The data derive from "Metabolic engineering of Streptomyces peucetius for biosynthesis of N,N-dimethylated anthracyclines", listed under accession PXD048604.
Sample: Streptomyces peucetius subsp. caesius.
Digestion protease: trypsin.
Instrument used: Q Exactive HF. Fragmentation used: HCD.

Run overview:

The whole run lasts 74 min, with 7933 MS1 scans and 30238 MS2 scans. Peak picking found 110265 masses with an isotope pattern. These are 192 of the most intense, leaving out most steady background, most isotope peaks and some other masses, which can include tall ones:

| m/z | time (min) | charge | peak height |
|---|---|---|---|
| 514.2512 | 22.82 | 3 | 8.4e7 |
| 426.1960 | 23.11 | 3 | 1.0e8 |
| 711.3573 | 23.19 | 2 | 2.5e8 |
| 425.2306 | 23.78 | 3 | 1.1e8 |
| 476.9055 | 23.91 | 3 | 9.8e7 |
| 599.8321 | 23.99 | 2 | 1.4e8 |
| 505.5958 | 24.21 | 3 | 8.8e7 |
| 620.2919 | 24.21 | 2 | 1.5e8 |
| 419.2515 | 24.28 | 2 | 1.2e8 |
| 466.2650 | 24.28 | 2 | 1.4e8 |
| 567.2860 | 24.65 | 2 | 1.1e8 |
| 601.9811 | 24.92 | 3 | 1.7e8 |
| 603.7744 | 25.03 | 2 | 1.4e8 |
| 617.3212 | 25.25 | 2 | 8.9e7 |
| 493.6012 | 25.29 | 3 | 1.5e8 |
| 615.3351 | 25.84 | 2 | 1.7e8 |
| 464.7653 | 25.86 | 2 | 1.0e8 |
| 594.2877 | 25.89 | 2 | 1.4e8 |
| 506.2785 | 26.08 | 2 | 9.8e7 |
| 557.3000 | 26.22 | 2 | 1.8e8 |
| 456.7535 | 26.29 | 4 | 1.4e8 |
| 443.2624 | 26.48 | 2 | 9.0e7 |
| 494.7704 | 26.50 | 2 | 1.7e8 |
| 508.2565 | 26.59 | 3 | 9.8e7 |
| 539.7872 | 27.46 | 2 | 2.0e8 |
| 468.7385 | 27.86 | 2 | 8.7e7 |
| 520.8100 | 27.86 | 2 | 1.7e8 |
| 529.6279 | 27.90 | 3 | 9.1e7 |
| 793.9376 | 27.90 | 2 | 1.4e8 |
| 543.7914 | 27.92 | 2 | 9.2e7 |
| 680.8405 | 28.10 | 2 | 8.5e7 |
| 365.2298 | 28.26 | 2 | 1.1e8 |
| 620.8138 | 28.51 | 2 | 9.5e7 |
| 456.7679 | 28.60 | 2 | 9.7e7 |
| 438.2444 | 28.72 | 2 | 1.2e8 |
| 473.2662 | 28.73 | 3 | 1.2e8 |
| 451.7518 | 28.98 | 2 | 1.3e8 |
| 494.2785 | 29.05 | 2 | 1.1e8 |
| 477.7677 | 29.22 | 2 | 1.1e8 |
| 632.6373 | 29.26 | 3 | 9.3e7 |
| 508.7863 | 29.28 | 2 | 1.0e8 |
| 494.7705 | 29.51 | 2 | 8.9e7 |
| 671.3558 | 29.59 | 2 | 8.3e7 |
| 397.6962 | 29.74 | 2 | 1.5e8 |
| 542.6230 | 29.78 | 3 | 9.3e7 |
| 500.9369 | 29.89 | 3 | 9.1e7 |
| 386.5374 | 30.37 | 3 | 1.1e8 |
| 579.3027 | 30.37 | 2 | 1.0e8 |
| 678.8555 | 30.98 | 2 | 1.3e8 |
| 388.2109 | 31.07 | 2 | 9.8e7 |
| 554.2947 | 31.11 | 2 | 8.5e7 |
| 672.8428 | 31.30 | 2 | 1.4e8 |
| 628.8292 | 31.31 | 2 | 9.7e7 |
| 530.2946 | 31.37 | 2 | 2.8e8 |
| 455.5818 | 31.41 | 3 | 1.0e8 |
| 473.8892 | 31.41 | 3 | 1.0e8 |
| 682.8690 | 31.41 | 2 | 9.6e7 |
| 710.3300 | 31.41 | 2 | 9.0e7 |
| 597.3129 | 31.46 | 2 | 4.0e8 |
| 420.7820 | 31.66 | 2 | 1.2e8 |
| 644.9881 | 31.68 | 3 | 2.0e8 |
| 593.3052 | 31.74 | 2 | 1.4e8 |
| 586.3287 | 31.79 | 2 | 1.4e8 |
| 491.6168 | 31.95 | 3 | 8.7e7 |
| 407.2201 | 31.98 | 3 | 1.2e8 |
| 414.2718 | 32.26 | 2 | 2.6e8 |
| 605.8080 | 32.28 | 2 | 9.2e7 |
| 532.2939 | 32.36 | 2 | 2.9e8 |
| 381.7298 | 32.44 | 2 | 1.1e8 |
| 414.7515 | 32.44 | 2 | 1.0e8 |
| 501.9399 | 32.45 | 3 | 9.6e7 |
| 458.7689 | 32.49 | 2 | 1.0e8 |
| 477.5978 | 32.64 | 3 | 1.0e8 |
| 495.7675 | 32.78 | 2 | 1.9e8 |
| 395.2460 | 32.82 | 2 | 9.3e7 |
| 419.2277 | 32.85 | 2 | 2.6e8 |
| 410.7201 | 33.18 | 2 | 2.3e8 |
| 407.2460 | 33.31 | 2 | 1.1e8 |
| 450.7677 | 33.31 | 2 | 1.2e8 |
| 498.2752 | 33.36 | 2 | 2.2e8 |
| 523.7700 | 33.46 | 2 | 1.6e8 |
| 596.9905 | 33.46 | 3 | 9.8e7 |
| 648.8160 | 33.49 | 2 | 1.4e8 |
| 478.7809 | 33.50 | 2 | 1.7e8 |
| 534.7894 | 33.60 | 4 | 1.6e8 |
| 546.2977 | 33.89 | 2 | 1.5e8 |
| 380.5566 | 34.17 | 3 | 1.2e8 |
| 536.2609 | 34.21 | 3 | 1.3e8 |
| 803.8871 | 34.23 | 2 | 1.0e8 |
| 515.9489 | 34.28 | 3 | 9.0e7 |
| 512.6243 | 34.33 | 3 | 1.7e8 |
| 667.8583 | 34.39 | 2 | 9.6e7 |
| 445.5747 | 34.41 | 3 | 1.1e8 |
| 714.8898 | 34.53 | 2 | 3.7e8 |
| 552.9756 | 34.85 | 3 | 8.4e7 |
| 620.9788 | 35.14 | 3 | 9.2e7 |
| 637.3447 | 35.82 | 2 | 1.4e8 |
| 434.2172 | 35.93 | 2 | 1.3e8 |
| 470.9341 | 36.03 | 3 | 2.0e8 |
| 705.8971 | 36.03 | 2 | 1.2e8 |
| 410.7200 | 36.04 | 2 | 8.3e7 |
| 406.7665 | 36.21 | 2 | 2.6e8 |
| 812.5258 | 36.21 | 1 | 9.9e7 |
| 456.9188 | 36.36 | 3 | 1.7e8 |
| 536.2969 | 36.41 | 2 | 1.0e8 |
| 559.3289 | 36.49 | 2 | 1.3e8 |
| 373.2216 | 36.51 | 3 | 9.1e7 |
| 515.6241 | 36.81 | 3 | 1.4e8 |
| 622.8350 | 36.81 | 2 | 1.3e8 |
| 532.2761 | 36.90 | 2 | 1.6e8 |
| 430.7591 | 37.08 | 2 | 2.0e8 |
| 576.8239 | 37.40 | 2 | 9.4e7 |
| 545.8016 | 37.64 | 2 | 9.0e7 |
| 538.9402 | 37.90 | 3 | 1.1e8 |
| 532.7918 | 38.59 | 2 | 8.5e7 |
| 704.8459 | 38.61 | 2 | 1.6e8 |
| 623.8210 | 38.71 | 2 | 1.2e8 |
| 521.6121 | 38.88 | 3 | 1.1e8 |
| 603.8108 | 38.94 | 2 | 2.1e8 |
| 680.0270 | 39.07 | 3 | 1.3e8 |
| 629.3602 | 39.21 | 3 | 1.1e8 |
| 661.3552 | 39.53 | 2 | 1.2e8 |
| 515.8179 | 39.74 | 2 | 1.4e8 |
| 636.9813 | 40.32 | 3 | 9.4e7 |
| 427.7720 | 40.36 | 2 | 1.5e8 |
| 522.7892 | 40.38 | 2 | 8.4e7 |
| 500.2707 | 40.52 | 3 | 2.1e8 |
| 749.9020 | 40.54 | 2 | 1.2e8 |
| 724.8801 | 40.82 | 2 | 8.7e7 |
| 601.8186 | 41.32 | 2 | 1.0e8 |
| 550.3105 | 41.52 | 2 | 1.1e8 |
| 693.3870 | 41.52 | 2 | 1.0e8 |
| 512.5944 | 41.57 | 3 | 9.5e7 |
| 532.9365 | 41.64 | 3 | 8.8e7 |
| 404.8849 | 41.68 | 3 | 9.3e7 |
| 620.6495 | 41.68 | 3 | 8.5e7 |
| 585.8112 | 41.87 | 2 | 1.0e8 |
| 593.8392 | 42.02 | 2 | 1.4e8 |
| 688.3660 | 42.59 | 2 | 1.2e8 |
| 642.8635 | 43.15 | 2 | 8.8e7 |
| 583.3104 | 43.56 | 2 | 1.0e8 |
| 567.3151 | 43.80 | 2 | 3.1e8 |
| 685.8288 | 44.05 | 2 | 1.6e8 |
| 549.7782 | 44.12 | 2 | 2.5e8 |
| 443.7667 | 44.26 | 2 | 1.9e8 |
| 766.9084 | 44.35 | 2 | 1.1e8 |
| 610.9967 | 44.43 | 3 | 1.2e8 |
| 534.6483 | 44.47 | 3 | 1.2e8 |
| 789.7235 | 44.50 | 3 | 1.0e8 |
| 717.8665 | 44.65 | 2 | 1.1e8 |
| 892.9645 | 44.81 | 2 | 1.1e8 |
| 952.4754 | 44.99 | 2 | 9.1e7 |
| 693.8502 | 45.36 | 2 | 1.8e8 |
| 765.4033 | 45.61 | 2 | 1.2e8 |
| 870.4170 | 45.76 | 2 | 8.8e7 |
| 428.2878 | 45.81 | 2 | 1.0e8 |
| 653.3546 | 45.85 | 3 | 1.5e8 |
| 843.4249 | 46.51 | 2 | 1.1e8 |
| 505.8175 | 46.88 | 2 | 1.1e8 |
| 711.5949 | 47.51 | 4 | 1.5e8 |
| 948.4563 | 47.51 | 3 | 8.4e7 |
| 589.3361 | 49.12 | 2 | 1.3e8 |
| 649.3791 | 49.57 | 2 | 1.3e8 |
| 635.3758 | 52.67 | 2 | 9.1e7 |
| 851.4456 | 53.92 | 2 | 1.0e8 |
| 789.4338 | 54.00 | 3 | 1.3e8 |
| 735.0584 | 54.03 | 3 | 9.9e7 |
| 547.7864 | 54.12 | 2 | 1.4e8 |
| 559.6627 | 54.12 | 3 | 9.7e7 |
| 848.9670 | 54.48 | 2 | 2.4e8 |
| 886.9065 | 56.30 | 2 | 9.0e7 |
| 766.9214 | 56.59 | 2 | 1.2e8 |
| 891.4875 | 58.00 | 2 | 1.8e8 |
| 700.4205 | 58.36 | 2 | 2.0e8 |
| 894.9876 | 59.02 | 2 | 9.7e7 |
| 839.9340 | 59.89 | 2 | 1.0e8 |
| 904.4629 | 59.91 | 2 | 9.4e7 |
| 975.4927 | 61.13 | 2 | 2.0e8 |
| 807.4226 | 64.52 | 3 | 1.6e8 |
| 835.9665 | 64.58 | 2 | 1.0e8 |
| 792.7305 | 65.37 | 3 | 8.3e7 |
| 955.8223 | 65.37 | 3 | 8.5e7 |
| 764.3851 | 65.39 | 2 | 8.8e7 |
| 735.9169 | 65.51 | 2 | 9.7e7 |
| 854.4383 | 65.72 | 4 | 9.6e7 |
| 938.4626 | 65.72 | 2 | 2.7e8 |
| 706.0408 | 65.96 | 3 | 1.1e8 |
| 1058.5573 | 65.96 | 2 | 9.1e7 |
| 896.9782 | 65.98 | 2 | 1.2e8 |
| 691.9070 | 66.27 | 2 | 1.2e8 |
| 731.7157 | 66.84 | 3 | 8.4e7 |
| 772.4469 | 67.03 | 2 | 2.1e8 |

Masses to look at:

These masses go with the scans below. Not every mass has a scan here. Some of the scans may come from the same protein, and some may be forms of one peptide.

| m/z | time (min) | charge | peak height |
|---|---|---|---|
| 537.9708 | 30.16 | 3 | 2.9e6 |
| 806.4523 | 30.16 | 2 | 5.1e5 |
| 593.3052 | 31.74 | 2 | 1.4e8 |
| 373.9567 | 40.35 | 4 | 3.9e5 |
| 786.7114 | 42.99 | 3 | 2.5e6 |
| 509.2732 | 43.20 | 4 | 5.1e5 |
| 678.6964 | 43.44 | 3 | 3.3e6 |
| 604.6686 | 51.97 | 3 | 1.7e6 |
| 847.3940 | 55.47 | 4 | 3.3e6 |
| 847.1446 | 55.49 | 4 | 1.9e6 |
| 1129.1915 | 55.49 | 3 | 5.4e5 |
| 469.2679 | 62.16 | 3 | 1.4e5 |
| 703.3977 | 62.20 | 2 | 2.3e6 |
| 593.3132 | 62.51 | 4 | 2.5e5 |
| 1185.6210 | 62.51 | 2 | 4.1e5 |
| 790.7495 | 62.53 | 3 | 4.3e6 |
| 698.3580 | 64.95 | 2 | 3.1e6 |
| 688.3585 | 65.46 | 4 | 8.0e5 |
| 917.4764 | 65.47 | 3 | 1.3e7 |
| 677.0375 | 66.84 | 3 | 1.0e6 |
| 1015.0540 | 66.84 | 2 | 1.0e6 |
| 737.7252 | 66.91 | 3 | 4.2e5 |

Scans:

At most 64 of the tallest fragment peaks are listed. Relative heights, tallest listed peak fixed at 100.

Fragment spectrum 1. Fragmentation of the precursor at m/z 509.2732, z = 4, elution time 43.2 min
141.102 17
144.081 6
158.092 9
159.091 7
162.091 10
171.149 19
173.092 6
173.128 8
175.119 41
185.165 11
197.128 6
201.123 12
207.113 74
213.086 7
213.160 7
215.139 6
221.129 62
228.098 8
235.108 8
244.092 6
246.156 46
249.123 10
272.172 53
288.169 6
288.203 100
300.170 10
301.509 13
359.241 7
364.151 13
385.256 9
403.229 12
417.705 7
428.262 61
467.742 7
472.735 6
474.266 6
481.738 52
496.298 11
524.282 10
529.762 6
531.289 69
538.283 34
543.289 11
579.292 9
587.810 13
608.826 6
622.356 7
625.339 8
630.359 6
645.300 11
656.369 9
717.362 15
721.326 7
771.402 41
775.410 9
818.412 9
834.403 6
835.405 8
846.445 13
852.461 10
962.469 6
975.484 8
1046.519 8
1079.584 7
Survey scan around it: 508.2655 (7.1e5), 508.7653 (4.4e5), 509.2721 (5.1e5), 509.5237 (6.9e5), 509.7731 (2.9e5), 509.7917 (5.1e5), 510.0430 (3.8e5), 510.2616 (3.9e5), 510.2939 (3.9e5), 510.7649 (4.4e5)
Candidate: KPENDHLQLVETVGADIR, probability 99%
Labelled peaks: y1 = 175.12, y2 = 288.20, y3 = 403.23, y4 = 474.27, y5 = 531.29, y6 = 630.36, b6 = 721.33, b7 = 834.40, b7^2+ = 417.71, b8 = 962.47, b8^2+ = 481.74, b9^2+ = 538.28, b10^2+ = 587.81, y1-17 = 158.09, b8-18^2+ = 472.74, b9-17^2+ = 529.76, internal-GAD = 244.09

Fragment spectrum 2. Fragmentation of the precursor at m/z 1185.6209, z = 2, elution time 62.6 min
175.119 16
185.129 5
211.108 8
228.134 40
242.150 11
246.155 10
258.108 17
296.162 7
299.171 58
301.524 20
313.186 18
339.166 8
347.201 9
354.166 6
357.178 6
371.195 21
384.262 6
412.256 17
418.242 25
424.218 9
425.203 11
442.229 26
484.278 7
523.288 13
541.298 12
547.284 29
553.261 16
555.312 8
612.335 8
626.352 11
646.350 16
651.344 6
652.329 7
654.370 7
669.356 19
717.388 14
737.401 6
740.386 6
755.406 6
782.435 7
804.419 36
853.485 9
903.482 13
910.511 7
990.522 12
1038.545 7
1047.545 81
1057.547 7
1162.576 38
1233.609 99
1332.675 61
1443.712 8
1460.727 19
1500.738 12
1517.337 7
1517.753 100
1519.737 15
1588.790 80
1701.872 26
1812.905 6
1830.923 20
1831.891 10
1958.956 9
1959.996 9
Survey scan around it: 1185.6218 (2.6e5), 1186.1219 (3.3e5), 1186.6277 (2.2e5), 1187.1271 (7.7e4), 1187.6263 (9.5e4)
Candidate: VQALQELAGQVADGSVSAVEATAR, probability 99%
From: DNA-binding protein (OGH68_18700, A0ABY6I8H5)
Labelled peaks: y1 = 175.12, y2 = 246.16, y3 = 347.20, y4 = 418.24, y5 = 547.28, y6 = 646.35, y7 = 717.39, y8 = 804.42, y9 = 903.48, y10 = 990.52, y11 = 1047.55, y12 = 1162.58, y13 = 1233.61, y14 = 1332.68, y15 = 1460.73, y16 = 1517.75, y17 = 1588.79, y18 = 1701.87, y19 = 1830.92, y20 = 1958.96, b2 = 228.13, b3 = 299.17, b4 = 412.26, b6 = 669.36, b7 = 782.44, b8 = 853.49, b10 = 1038.55, y15-17 = 1443.71, y16-17 = 1500.74, y19-18 = 1812.91, b2-17 = 211.11, b5-17 = 523.29, b6-18 = 651.34, b6-17 = 652.33, a4 = 384.26, internal-AL = 185.13, internal-LQ = 242.15, internal-QE = 258.11, internal-QAL = 313.19, internal-LQE = 371.20, internal-ALQE = 442.23, internal-LQEL = 484.28

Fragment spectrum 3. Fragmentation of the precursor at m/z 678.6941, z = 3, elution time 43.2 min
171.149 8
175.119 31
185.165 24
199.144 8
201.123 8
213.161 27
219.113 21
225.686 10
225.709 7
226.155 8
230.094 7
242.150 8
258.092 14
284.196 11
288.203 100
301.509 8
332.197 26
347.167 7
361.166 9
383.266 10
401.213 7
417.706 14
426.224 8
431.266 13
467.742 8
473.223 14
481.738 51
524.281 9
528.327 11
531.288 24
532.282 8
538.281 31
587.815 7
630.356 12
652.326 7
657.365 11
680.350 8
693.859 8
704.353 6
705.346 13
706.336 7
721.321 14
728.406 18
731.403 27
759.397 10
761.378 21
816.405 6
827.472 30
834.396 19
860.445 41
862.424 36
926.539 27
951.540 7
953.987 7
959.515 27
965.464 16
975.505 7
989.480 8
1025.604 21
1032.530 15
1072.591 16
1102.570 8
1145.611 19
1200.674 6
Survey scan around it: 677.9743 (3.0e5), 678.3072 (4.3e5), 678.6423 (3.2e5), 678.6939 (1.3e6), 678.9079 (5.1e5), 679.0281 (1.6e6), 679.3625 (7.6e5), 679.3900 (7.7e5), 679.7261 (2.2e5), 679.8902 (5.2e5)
The same neutral mass as scan 1, at another charge and at about the same time. Shared peaks include that scan's b7^2+, b8^2+, b9^2+, b10^2+, y1, y2, y5 and y6.
Candidate: KPENDHLQLVETVGADIR, probability 98%
Labelled peaks: y1 = 175.12, y2 = 288.20, y5 = 531.29, y6 = 630.36, y7 = 731.40, y8 = 860.45, y9 = 959.52, y10 = 1072.59, y11 = 1200.67, y12^2+ = 657.37, b2 = 226.16, b6 = 721.32, b6^2+ = 361.17, b7 = 834.40, b7^2+ = 417.71, b8^2+ = 481.74, b9^2+ = 538.28, b10^2+ = 587.82, b11^2+ = 652.33, b7-18 = 816.41, b8-17^2+ = 473.22, b12-18^2+ = 693.86, internal-LV-28 = 185.17, internal-TV = 201.12, internal-LV = 213.16, internal-LQ = 242.15

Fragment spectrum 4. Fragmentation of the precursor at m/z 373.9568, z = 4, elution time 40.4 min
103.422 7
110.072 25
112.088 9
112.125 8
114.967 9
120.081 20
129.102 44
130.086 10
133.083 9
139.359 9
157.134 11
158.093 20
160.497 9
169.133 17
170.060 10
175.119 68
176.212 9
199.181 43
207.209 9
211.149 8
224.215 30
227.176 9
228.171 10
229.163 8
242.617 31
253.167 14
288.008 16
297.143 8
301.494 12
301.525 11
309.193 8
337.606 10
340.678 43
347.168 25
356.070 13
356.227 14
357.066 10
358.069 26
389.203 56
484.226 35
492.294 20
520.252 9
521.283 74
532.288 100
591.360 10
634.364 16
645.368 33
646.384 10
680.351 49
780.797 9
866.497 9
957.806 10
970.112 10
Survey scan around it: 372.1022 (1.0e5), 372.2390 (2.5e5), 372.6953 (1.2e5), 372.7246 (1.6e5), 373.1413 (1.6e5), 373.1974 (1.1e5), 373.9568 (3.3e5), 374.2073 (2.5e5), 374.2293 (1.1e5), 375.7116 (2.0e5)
Candidate: LRFDLAPPVHGDR, probability 99%
Labelled peaks: y1 = 175.12, y3 = 347.17, y4 = 484.23, y4^2+ = 242.62, y6 = 680.35, y6^2+ = 340.68, y7^2+ = 389.20, b4 = 532.29, b5 = 645.37, y1-17 = 158.09, b2-17 = 253.17, imm H = 110.07, imm R-17 = 112.09, imm F = 120.08

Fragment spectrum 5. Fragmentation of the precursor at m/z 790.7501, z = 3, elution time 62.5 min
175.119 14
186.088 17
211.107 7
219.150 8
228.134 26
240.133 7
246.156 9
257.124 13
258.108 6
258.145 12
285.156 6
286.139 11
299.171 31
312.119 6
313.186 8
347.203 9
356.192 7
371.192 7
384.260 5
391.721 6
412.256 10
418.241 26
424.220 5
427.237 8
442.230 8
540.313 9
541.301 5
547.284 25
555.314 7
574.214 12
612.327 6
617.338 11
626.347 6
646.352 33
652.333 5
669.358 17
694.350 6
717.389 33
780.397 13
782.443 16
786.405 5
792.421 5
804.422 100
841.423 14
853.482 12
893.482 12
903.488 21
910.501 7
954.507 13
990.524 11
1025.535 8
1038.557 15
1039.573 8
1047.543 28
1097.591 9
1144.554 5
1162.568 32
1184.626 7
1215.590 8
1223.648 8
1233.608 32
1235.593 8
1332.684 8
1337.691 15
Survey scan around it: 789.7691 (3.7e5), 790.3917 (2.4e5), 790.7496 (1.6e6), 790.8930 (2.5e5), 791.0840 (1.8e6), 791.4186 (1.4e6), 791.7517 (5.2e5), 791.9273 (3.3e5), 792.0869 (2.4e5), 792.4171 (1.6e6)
Same neutral mass as scan 2, at another charge and at about the same time. The peaks in common include that scan's y7, y8, y9, y10, y11, y12, y13 and y14.
Candidate: VQALQELAGQVADGSVSAVEATAR, probability 99%
From: DNA-binding protein (OGH68_18700, A0ABY6I8H5)
Labelled peaks: y1 = 175.12, y2 = 246.16, y3 = 347.20, y4 = 418.24, y5 = 547.28, y6 = 646.35, y7 = 717.39, y8 = 804.42, y9 = 903.49, y10 = 990.52, y11 = 1047.54, y12 = 1162.57, y13 = 1233.61, y14 = 1332.68, b2 = 228.13, b3 = 299.17, b4 = 412.26, b5 = 540.31, b6 = 669.36, b7 = 782.44, b8 = 853.48, b9 = 910.50, b10 = 1038.56, y8-18 = 786.41, y12-18 = 1144.55, y13-18 = 1215.59, b2-17 = 211.11, b6-17 = 652.33, a4 = 384.26, internal-GQ = 186.09, internal-VSA-18 = 240.13, internal-AGQ = 257.12, internal-QE = 258.11, internal-VSA = 258.15, internal-GQV = 285.16, internal-VAD = 286.14, internal-QAL = 313.19, internal-AGQV = 356.19, internal-LQE = 371.19, internal-ALQE = 442.23

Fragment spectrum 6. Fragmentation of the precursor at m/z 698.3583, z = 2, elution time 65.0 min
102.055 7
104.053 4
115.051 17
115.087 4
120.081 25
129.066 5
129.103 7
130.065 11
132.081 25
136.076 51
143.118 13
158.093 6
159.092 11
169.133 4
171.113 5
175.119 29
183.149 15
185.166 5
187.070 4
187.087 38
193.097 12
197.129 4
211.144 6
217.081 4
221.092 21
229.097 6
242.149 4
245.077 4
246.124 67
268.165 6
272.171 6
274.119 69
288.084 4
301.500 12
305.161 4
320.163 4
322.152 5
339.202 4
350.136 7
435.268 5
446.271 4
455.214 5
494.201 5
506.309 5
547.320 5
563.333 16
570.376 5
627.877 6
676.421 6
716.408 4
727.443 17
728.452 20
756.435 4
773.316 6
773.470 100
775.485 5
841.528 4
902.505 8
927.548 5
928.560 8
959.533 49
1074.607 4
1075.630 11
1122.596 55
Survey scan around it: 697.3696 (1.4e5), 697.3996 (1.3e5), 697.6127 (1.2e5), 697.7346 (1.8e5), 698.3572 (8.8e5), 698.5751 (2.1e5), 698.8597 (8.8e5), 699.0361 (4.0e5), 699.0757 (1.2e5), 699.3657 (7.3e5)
Candidate: SWYGEPLGALFR, probability 99%
From: DNA-binding protein (OGH68_18700, A0ABY6I8H5)
Labelled peaks: y1 = 175.12, y3 = 435.27, y4 = 506.31, y5 = 563.33, y6 = 676.42, y7 = 773.47, y8 = 902.51, y9 = 959.53, y10 = 1122.60, b2 = 274.12, b4 = 494.20, y1-17 = 158.09, y2-17 = 305.16, y7-17 = 756.44, a2 = 246.12, internal-GA = 129.07, internal-LG-28 = 143.12, internal-LG = 171.11, internal-PL-28 = 183.15, internal-GE = 187.07, internal-YG-28 = 193.10, internal-PL = 211.14, internal-YG = 221.09, internal-LGA = 242.15, internal-PLG = 268.17, internal-PLGA = 339.20, internal-YGE = 350.14, imm E = 102.06, imm F = 120.08, imm Y = 136.08, imm W = 159.09

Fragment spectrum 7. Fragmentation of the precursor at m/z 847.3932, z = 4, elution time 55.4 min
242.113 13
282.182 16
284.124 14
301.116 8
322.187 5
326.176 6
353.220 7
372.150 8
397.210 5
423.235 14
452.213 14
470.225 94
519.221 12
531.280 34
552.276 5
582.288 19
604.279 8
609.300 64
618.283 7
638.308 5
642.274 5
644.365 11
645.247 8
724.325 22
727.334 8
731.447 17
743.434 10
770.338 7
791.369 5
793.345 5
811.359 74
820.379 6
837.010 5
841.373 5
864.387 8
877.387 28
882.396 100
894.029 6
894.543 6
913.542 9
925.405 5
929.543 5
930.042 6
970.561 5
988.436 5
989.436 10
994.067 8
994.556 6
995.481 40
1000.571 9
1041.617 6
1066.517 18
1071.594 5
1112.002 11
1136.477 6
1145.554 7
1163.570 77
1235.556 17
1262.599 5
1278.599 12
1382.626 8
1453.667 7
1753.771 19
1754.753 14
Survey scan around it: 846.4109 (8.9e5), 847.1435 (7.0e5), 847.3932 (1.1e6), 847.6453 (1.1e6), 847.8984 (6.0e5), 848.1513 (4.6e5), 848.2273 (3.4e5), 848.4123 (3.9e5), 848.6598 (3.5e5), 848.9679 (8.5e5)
Candidate: DGDKGGDKDTFVFAGAGDPGSLDPALASDGETFR as its M+1 isotope, probability 99%
Labelled peaks: y2 = 322.19, y3 = 423.24, y4 = 552.28, y5 = 609.30, y6 = 724.33, y7 = 811.36, y8 = 882.40, y9 = 995.48, y10 = 1066.52, y11 = 1163.57, y11^2+ = 582.29, y12 = 1278.60, b7 = 645.25, b11 = 1136.48, b12 = 1235.56, b12^2+ = 618.28, b13 = 1382.63, b14 = 1453.67, b14^2+ = 727.33, b16^2+ = 791.37, b18 = 1753.77, b18^2+ = 877.39, b23^2+ = 1112.00, b31^3+ = 988.44, y7-18 = 793.35, y8-18 = 864.39, y11-18 = 1145.55, internal-PGS = 242.11, internal-PAL = 282.18, internal-DPA = 284.12, internal-GAGD = 301.12, internal-PALA = 353.22, internal-LDPA = 397.21, internal-PGSLD = 470.23

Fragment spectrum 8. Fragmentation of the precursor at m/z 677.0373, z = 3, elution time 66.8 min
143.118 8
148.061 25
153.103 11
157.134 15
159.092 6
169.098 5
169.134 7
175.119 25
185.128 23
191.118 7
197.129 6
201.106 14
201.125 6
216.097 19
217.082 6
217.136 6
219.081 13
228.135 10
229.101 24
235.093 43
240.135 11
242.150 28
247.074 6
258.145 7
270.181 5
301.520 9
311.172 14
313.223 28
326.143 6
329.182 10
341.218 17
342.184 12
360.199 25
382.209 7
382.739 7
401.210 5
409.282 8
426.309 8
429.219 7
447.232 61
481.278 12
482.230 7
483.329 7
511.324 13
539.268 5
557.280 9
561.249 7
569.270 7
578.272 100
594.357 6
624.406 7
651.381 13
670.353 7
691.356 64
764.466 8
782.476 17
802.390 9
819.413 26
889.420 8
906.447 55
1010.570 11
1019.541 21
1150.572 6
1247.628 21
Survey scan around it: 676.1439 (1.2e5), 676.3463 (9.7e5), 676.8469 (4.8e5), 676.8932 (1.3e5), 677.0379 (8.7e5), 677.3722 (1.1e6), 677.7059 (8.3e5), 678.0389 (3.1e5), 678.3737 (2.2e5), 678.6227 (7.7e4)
Candidate: LAGVLGLSAPMLSQLMSGQR, probability 99%
From: DNA-binding protein (OGH68_18700, A0ABY6I8H5)
Labelled peaks: y1 = 175.12, y3 = 360.20, y4 = 447.23, y5 = 578.27, y6 = 691.36, y7 = 819.41, y8 = 906.45, y10 = 1150.57, y11 = 1247.63, b2 = 185.13, b3 = 242.15, b4 = 341.22, b6 = 511.32, b7 = 624.41, b9 = 782.48, b11 = 1010.57, y4-18 = 429.22, y5-17 = 561.25, y7-17 = 802.39, y7-18^2+ = 401.21, y8-17 = 889.42, b9-18 = 764.47, a2 = 157.13, a4 = 313.22, a6 = 483.33, internal-AP = 169.10, internal-PM-28 = 201.11, internal-LS = 201.13, internal-SQ = 216.10, internal-MS = 219.08, internal-AGV = 228.14, internal-PM = 229.10, internal-GLS-18 = 240.14, internal-GLS = 258.15, internal-GVL = 270.18, internal-LSQ-18 = 311.17, internal-LSQ = 329.18, internal-PML = 342.18

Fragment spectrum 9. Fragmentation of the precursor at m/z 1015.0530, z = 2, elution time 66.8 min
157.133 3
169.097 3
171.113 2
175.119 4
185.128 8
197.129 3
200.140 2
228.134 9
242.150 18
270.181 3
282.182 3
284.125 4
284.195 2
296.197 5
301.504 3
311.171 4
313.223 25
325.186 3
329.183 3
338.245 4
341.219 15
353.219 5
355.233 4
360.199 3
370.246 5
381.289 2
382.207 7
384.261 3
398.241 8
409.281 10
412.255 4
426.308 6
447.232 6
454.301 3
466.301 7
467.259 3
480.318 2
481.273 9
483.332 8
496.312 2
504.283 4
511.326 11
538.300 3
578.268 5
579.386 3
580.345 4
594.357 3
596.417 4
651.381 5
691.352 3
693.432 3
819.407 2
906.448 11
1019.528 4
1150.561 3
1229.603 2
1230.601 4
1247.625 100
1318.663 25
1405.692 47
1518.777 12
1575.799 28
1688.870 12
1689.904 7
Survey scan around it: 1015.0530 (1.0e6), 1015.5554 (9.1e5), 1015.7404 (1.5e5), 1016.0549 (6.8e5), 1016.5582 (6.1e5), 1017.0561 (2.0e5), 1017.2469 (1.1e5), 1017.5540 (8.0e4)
Same neutral mass as scan 8, in a different charge state and at about the same time. The peaks in common include scan 8's y3, y4, y5, y6, y7, y8, y10 and y11.
Candidate: LAGVLGLSAPMLSQLMSGQR, probability 99%
From: DNA-binding protein (OGH68_18700, A0ABY6I8H5)
Labelled peaks: y1 = 175.12, y3 = 360.20, y4 = 447.23, y5 = 578.27, y6 = 691.35, y7 = 819.41, y8 = 906.45, y9 = 1019.53, y10 = 1150.56, y11 = 1247.63, y12 = 1318.66, y13 = 1405.69, y14 = 1518.78, y15 = 1575.80, y16 = 1688.87, b2 = 185.13, b3 = 242.15, b4 = 341.22, b5 = 454.30, b6 = 511.33, y11-18 = 1229.60, y11-17 = 1230.60, b8-18 = 693.43, a2 = 157.13, a4 = 313.22, a5 = 426.31, a6 = 483.33, internal-AP = 169.10, internal-LG = 171.11, internal-AGV = 228.13, internal-GVL = 270.18, internal-LGL = 284.20, internal-LSQ-18 = 311.17, internal-LSQ = 329.18

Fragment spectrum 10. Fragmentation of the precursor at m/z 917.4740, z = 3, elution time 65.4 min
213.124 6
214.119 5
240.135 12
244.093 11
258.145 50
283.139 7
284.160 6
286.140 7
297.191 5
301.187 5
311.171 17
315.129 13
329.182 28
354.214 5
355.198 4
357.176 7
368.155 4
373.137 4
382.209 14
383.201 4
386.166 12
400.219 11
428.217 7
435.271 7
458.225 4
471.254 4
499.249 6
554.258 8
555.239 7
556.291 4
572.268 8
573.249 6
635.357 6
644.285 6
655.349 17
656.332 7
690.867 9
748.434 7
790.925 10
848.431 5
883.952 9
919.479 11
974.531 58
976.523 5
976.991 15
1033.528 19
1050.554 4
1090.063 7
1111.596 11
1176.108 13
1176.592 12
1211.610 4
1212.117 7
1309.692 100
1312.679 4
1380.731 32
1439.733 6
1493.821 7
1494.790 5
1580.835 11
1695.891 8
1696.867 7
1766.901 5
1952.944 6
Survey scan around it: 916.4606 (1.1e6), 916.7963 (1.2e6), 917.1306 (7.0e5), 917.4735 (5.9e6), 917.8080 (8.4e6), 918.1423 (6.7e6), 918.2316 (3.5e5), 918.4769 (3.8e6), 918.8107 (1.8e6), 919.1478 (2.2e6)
Candidate: SVAAAGDIIDAADSLAPTHPELAEFLR, probability 99%
From: DNA-binding protein (OGH68_18700, A0ABY6I8H5)
Labelled peaks: y3 = 435.27, y5 = 635.36, y6 = 748.43, y8 = 974.53, y9 = 1111.60, y9^2+ = 556.29, y11 = 1309.69, y11^2+ = 655.35, y12 = 1380.73, y12^2+ = 690.87, y13 = 1493.82, y14 = 1580.84, y14^2+ = 790.93, y15 = 1695.89, y15^2+ = 848.43, y16 = 1766.90, y16^2+ = 883.95, y17^2+ = 919.48, y18 = 1952.94, y18^2+ = 976.99, y19^2+ = 1033.53, y20^2+ = 1090.06, y22^2+ = 1176.11, y23^2+ = 1211.61, b3 = 258.15, b4 = 329.18, b5 = 400.22, b7 = 572.27, b3-18 = 240.14, b4-18 = 311.17, b5-18 = 382.21, b7-18 = 554.26, a4 = 301.19, internal-AAA = 214.12, internal-AGD = 244.09, internal-GDI = 286.14, internal-AAGD = 315.13, internal-AGDI = 357.18, internal-DAAD = 373.14, y23^2+ M+1 = 1212.12

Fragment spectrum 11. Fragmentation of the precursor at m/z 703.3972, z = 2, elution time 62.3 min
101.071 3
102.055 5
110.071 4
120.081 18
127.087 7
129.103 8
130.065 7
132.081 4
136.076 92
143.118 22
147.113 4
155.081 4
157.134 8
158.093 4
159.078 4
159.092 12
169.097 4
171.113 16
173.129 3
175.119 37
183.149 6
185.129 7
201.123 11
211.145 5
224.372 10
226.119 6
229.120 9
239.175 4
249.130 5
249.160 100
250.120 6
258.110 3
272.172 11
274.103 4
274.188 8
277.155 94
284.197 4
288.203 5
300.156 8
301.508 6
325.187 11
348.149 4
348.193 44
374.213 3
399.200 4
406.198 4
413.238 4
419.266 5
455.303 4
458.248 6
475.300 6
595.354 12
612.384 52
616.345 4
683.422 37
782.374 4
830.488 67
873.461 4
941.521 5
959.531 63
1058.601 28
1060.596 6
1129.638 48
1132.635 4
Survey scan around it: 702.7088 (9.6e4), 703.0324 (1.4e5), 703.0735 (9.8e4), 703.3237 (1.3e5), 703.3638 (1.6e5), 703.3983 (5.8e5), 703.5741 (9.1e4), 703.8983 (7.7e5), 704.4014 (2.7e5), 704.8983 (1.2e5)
Candidate: YLAVEFAPLNIR, probability 99%
Labelled peaks: y1 = 175.12, y2 = 288.20, y5 = 612.38, y6 = 683.42, y7 = 830.49, y8 = 959.53, y9 = 1058.60, y10 = 1129.64, b2 = 277.16, b3 = 348.19, y1-17 = 158.09, y5-17 = 595.35, y8-18 = 941.52, a2 = 249.16, internal-AV-28 = 143.12, internal-LA-28 = 157.13, internal-AP = 169.10, internal-AV = 171.11, internal-PL-28 = 183.15, internal-LA = 185.13, internal-VE-28 = 201.12, internal-PL = 211.15, internal-VE = 229.12, internal-LAV = 284.20, internal-AVE = 300.16, internal-PLN = 325.19, internal-LAVE = 413.24, imm E = 102.06, imm F = 120.08, imm Y = 136.08

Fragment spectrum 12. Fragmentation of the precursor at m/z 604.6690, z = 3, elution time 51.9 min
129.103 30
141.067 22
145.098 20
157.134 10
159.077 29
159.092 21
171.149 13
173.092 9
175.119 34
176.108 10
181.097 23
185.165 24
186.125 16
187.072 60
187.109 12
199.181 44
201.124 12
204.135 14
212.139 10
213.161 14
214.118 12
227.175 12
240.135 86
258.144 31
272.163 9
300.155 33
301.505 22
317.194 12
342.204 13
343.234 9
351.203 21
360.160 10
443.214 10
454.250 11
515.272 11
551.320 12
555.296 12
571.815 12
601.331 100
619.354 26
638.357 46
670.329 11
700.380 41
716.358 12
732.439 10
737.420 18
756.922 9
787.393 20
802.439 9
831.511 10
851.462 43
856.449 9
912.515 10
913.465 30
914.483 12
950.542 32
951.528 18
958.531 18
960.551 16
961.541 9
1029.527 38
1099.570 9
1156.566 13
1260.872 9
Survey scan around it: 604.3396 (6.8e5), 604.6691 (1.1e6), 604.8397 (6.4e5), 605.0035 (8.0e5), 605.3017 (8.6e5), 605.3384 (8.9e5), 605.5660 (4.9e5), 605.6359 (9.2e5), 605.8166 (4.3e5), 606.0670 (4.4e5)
Candidate: GELLGSLLGGKADPVTER, probability 99%
Labelled peaks: y1 = 175.12, y5 = 601.33, y6 = 716.36, y7 = 787.39, y10 = 1029.53, y10^2+ = 515.27, y11^2+ = 571.82, y14^2+ = 700.38, y15^2+ = 756.92, b2 = 187.07, b3 = 300.16, y12-18^2+ = 619.35, a2 = 159.08, a3 = 272.16, internal-LGS-18 = 240.14, internal-LGS = 258.14

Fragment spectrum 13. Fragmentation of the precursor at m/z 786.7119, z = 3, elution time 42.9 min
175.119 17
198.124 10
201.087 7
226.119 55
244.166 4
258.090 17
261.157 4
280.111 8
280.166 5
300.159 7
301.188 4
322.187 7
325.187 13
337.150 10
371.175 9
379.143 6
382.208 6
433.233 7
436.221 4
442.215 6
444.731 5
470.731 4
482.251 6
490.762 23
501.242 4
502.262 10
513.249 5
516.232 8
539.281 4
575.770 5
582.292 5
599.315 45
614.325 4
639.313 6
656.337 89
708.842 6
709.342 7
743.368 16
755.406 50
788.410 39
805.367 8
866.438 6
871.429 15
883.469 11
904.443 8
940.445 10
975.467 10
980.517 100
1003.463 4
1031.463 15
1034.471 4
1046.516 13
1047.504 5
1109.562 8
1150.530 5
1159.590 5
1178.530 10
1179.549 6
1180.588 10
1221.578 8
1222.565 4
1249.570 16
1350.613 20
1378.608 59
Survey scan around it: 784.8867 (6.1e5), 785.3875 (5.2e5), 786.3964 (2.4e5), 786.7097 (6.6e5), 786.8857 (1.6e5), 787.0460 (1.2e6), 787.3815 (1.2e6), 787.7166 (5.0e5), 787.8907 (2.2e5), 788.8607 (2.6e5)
Candidate: SAADRLEQC[+57.0215]FAEPQVGPPTER, probability 99%
Labelled peaks: y1 = 175.12, y4 = 502.26, y5 = 599.32, y5^2+ = 300.16, y6 = 656.34, y7 = 755.41, y8 = 883.47, y9 = 980.52, y9^2+ = 490.76, y10 = 1109.56, y11 = 1180.59, b5 = 501.24, b6 = 614.33, b7 = 743.37, b8 = 871.43, b8^2+ = 436.22, b9 = 1031.46, b9^2+ = 516.23, b10 = 1178.53, b11 = 1249.57, b12 = 1378.61, y5-17 = 582.29, y6-17 = 639.31, y8-17 = 866.44, y8-18^2+ = 433.23, y9-17^2+ = 482.25, a9 = 1003.46, a10 = 1150.53, a12 = 1350.61, internal-PQ-28 = 198.12, internal-AE = 201.09, internal-PQ = 226.12, internal-PQV = 325.19, internal-C[+57.0215]FA = 379.14, internal-PQVG = 382.21

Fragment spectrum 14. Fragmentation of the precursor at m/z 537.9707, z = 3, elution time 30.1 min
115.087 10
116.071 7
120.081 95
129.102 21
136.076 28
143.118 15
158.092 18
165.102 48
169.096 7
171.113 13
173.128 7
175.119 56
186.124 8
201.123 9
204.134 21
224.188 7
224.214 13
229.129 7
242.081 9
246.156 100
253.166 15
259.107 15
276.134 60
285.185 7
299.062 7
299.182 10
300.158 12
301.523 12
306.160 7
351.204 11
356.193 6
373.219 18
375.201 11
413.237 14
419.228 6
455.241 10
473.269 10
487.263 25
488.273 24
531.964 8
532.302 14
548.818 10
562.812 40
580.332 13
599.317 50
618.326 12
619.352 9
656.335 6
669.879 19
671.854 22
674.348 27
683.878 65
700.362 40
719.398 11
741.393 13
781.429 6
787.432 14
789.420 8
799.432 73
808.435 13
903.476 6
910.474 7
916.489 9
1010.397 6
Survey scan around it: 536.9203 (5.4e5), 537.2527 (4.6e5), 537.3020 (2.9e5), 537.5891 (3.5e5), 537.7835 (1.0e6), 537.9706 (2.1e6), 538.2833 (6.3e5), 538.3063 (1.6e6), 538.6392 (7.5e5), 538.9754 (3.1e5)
Candidate: IRGNRVELGEIEAR, probability 99%
Labelled peaks: y1 = 175.12, y2 = 246.16, y3 = 375.20, y6 = 674.35, y7 = 787.43, y8 = 916.49, y12^2+ = 671.85, b5^2+ = 299.18, b7^2+ = 413.24, b10^2+ = 562.81, b11^2+ = 619.35, b12^2+ = 683.88, b13^2+ = 719.40, y1-17 = 158.09, y2-17 = 229.13, y5-18 = 599.32, y5-18^2+ = 300.16, y6-18 = 656.34, y13-17^2+ = 741.39, b2-17 = 253.17, b5-17 = 580.33, b7-17 = 808.44, precursor-18^3+ = 531.96, precursor-17^3+ = 532.30, internal-LG-28 = 143.12, internal-LG = 171.11

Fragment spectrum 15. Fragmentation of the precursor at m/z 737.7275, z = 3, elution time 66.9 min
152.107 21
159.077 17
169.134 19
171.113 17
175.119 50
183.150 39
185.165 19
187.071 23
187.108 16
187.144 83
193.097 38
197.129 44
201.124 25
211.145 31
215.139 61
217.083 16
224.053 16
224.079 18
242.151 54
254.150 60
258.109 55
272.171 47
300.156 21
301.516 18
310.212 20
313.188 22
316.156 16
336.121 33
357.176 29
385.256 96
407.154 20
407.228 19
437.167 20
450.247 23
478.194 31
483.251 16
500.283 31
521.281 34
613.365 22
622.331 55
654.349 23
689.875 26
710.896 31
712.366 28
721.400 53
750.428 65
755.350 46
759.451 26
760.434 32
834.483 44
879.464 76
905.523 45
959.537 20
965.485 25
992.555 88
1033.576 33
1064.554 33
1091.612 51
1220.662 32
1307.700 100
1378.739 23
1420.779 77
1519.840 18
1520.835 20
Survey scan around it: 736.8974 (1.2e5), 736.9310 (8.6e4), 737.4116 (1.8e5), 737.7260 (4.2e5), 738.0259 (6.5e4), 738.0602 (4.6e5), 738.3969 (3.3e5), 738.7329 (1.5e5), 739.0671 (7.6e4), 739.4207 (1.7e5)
Candidate: LTGYDAAVLSEVIEHLDLPR, probability 99%
Labelled peaks: y1 = 175.12, y2 = 272.17, y3 = 385.26, y4 = 500.28, y5 = 613.37, y6 = 750.43, y7 = 879.46, y8 = 992.56, y9 = 1091.61, y10 = 1220.66, y11 = 1307.70, y11^2+ = 654.35, y12 = 1420.78, y12^2+ = 710.90, y13 = 1519.84, y13^2+ = 760.43, b2 = 215.14, y4-17 = 483.25, b2-18 = 197.13, b3-18 = 254.15, a2 = 187.14, internal-TG = 159.08, internal-AV = 171.11, internal-LP-28 = 183.15, internal-DA = 187.07, internal-LS = 201.12, internal-LP = 211.15, internal-SE = 217.08, internal-AAV = 242.15, internal-DAA = 258.11, internal-GYD = 336.12, internal-DAAV = 357.18, internal-GYDA = 407.15, internal-TGYD = 437.17, y13 M+1 = 1520.84

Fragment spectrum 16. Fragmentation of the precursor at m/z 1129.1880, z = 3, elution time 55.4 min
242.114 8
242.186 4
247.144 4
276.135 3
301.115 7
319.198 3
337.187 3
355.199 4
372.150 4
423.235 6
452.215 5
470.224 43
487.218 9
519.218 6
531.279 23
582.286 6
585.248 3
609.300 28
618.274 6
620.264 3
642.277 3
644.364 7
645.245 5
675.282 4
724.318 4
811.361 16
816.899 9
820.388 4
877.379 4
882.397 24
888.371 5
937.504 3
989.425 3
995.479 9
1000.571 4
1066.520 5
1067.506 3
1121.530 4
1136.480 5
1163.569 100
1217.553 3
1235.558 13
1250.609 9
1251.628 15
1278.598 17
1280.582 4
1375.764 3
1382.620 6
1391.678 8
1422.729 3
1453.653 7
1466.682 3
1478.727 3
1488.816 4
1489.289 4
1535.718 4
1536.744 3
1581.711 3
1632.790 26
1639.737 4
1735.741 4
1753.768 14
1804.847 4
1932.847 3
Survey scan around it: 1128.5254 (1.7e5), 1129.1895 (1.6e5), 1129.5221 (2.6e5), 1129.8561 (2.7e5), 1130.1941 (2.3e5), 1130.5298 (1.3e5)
Candidate: DGDKGGDKDTFVFAGAGDPGSLDPALASDGETFR, probability 99%
Labelled peaks: y3 = 423.24, y5 = 609.30, y6 = 724.32, y7 = 811.36, y8 = 882.40, y9 = 995.48, y10 = 1066.52, y11 = 1163.57, y11^2+ = 582.29, y12 = 1278.60, y13 = 1391.68, y14 = 1478.73, y15 = 1535.72, y16 = 1632.79, y16^2+ = 816.90, y18 = 1804.85, b7 = 645.25, b9 = 888.37, b10 = 989.43, b11 = 1136.48, b12 = 1235.56, b12^2+ = 618.27, b13 = 1382.62, b14 = 1453.65, b16 = 1581.71, b18 = 1753.77, b18^2+ = 877.38, y22-17^2+ = 1067.51, b12-18 = 1217.55, b18-18 = 1735.74, internal-PGS = 242.11, internal-FV = 247.14, internal-FAG = 276.14, internal-GAGD = 301.12, internal-PGSL = 355.20, internal-PGSLD = 470.22

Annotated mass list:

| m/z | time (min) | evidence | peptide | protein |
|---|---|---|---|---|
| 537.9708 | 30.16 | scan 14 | IRGNRVELGEIEAR | - |
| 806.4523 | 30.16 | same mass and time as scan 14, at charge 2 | IRGNRVELGEIEAR | - |
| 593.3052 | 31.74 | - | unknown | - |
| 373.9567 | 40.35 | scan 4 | LRFDLAPPVHGDR | - |
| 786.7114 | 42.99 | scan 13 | SAADRLEQC[+57.0215]FAEPQVGPPTER | - |
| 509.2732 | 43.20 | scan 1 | KPENDHLQLVETVGADIR | - |
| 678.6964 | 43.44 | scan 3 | KPENDHLQLVETVGADIR | - |
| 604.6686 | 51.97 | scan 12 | GELLGSLLGGKADPVTER | - |
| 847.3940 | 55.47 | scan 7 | DGDKGGDKDTFVFAGAGDPGSLDPALASDGETFR as its M+1 isotope | - |
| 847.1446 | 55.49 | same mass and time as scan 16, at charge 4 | DGDKGGDKDTFVFAGAGDPGSLDPALASDGETFR | - |
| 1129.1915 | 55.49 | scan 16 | DGDKGGDKDTFVFAGAGDPGSLDPALASDGETFR | - |
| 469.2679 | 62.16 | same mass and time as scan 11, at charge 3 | YLAVEFAPLNIR | - |
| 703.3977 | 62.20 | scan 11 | YLAVEFAPLNIR | - |
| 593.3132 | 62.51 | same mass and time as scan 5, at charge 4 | VQALQELAGQVADGSVSAVEATAR | DNA-binding protein (A0ABY6I8H5) |
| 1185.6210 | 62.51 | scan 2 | VQALQELAGQVADGSVSAVEATAR | DNA-binding protein (A0ABY6I8H5) |
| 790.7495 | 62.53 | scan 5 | VQALQELAGQVADGSVSAVEATAR | DNA-binding protein (A0ABY6I8H5) |
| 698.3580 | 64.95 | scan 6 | SWYGEPLGALFR | DNA-binding protein (A0ABY6I8H5) |
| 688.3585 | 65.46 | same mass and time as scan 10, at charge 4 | SVAAAGDIIDAADSLAPTHPELAEFLR | DNA-binding protein (A0ABY6I8H5) |
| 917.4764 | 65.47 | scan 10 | SVAAAGDIIDAADSLAPTHPELAEFLR | DNA-binding protein (A0ABY6I8H5) |
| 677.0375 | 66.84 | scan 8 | LAGVLGLSAPMLSQLMSGQR | DNA-binding protein (A0ABY6I8H5) |
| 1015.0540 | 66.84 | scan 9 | LAGVLGLSAPMLSQLMSGQR | DNA-binding protein (A0ABY6I8H5) |
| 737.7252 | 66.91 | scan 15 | LTGYDAAVLSEVIEHLDLPR | - |

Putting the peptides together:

- Scans 2, 5, 6, 8, 9 and 10: 4 peptides of DNA-binding protein (OGH68_18700, A0ABY6I8H5). These scans cover residues 18-29, 42-61, 73-96 and 137-163 of its 182 residues.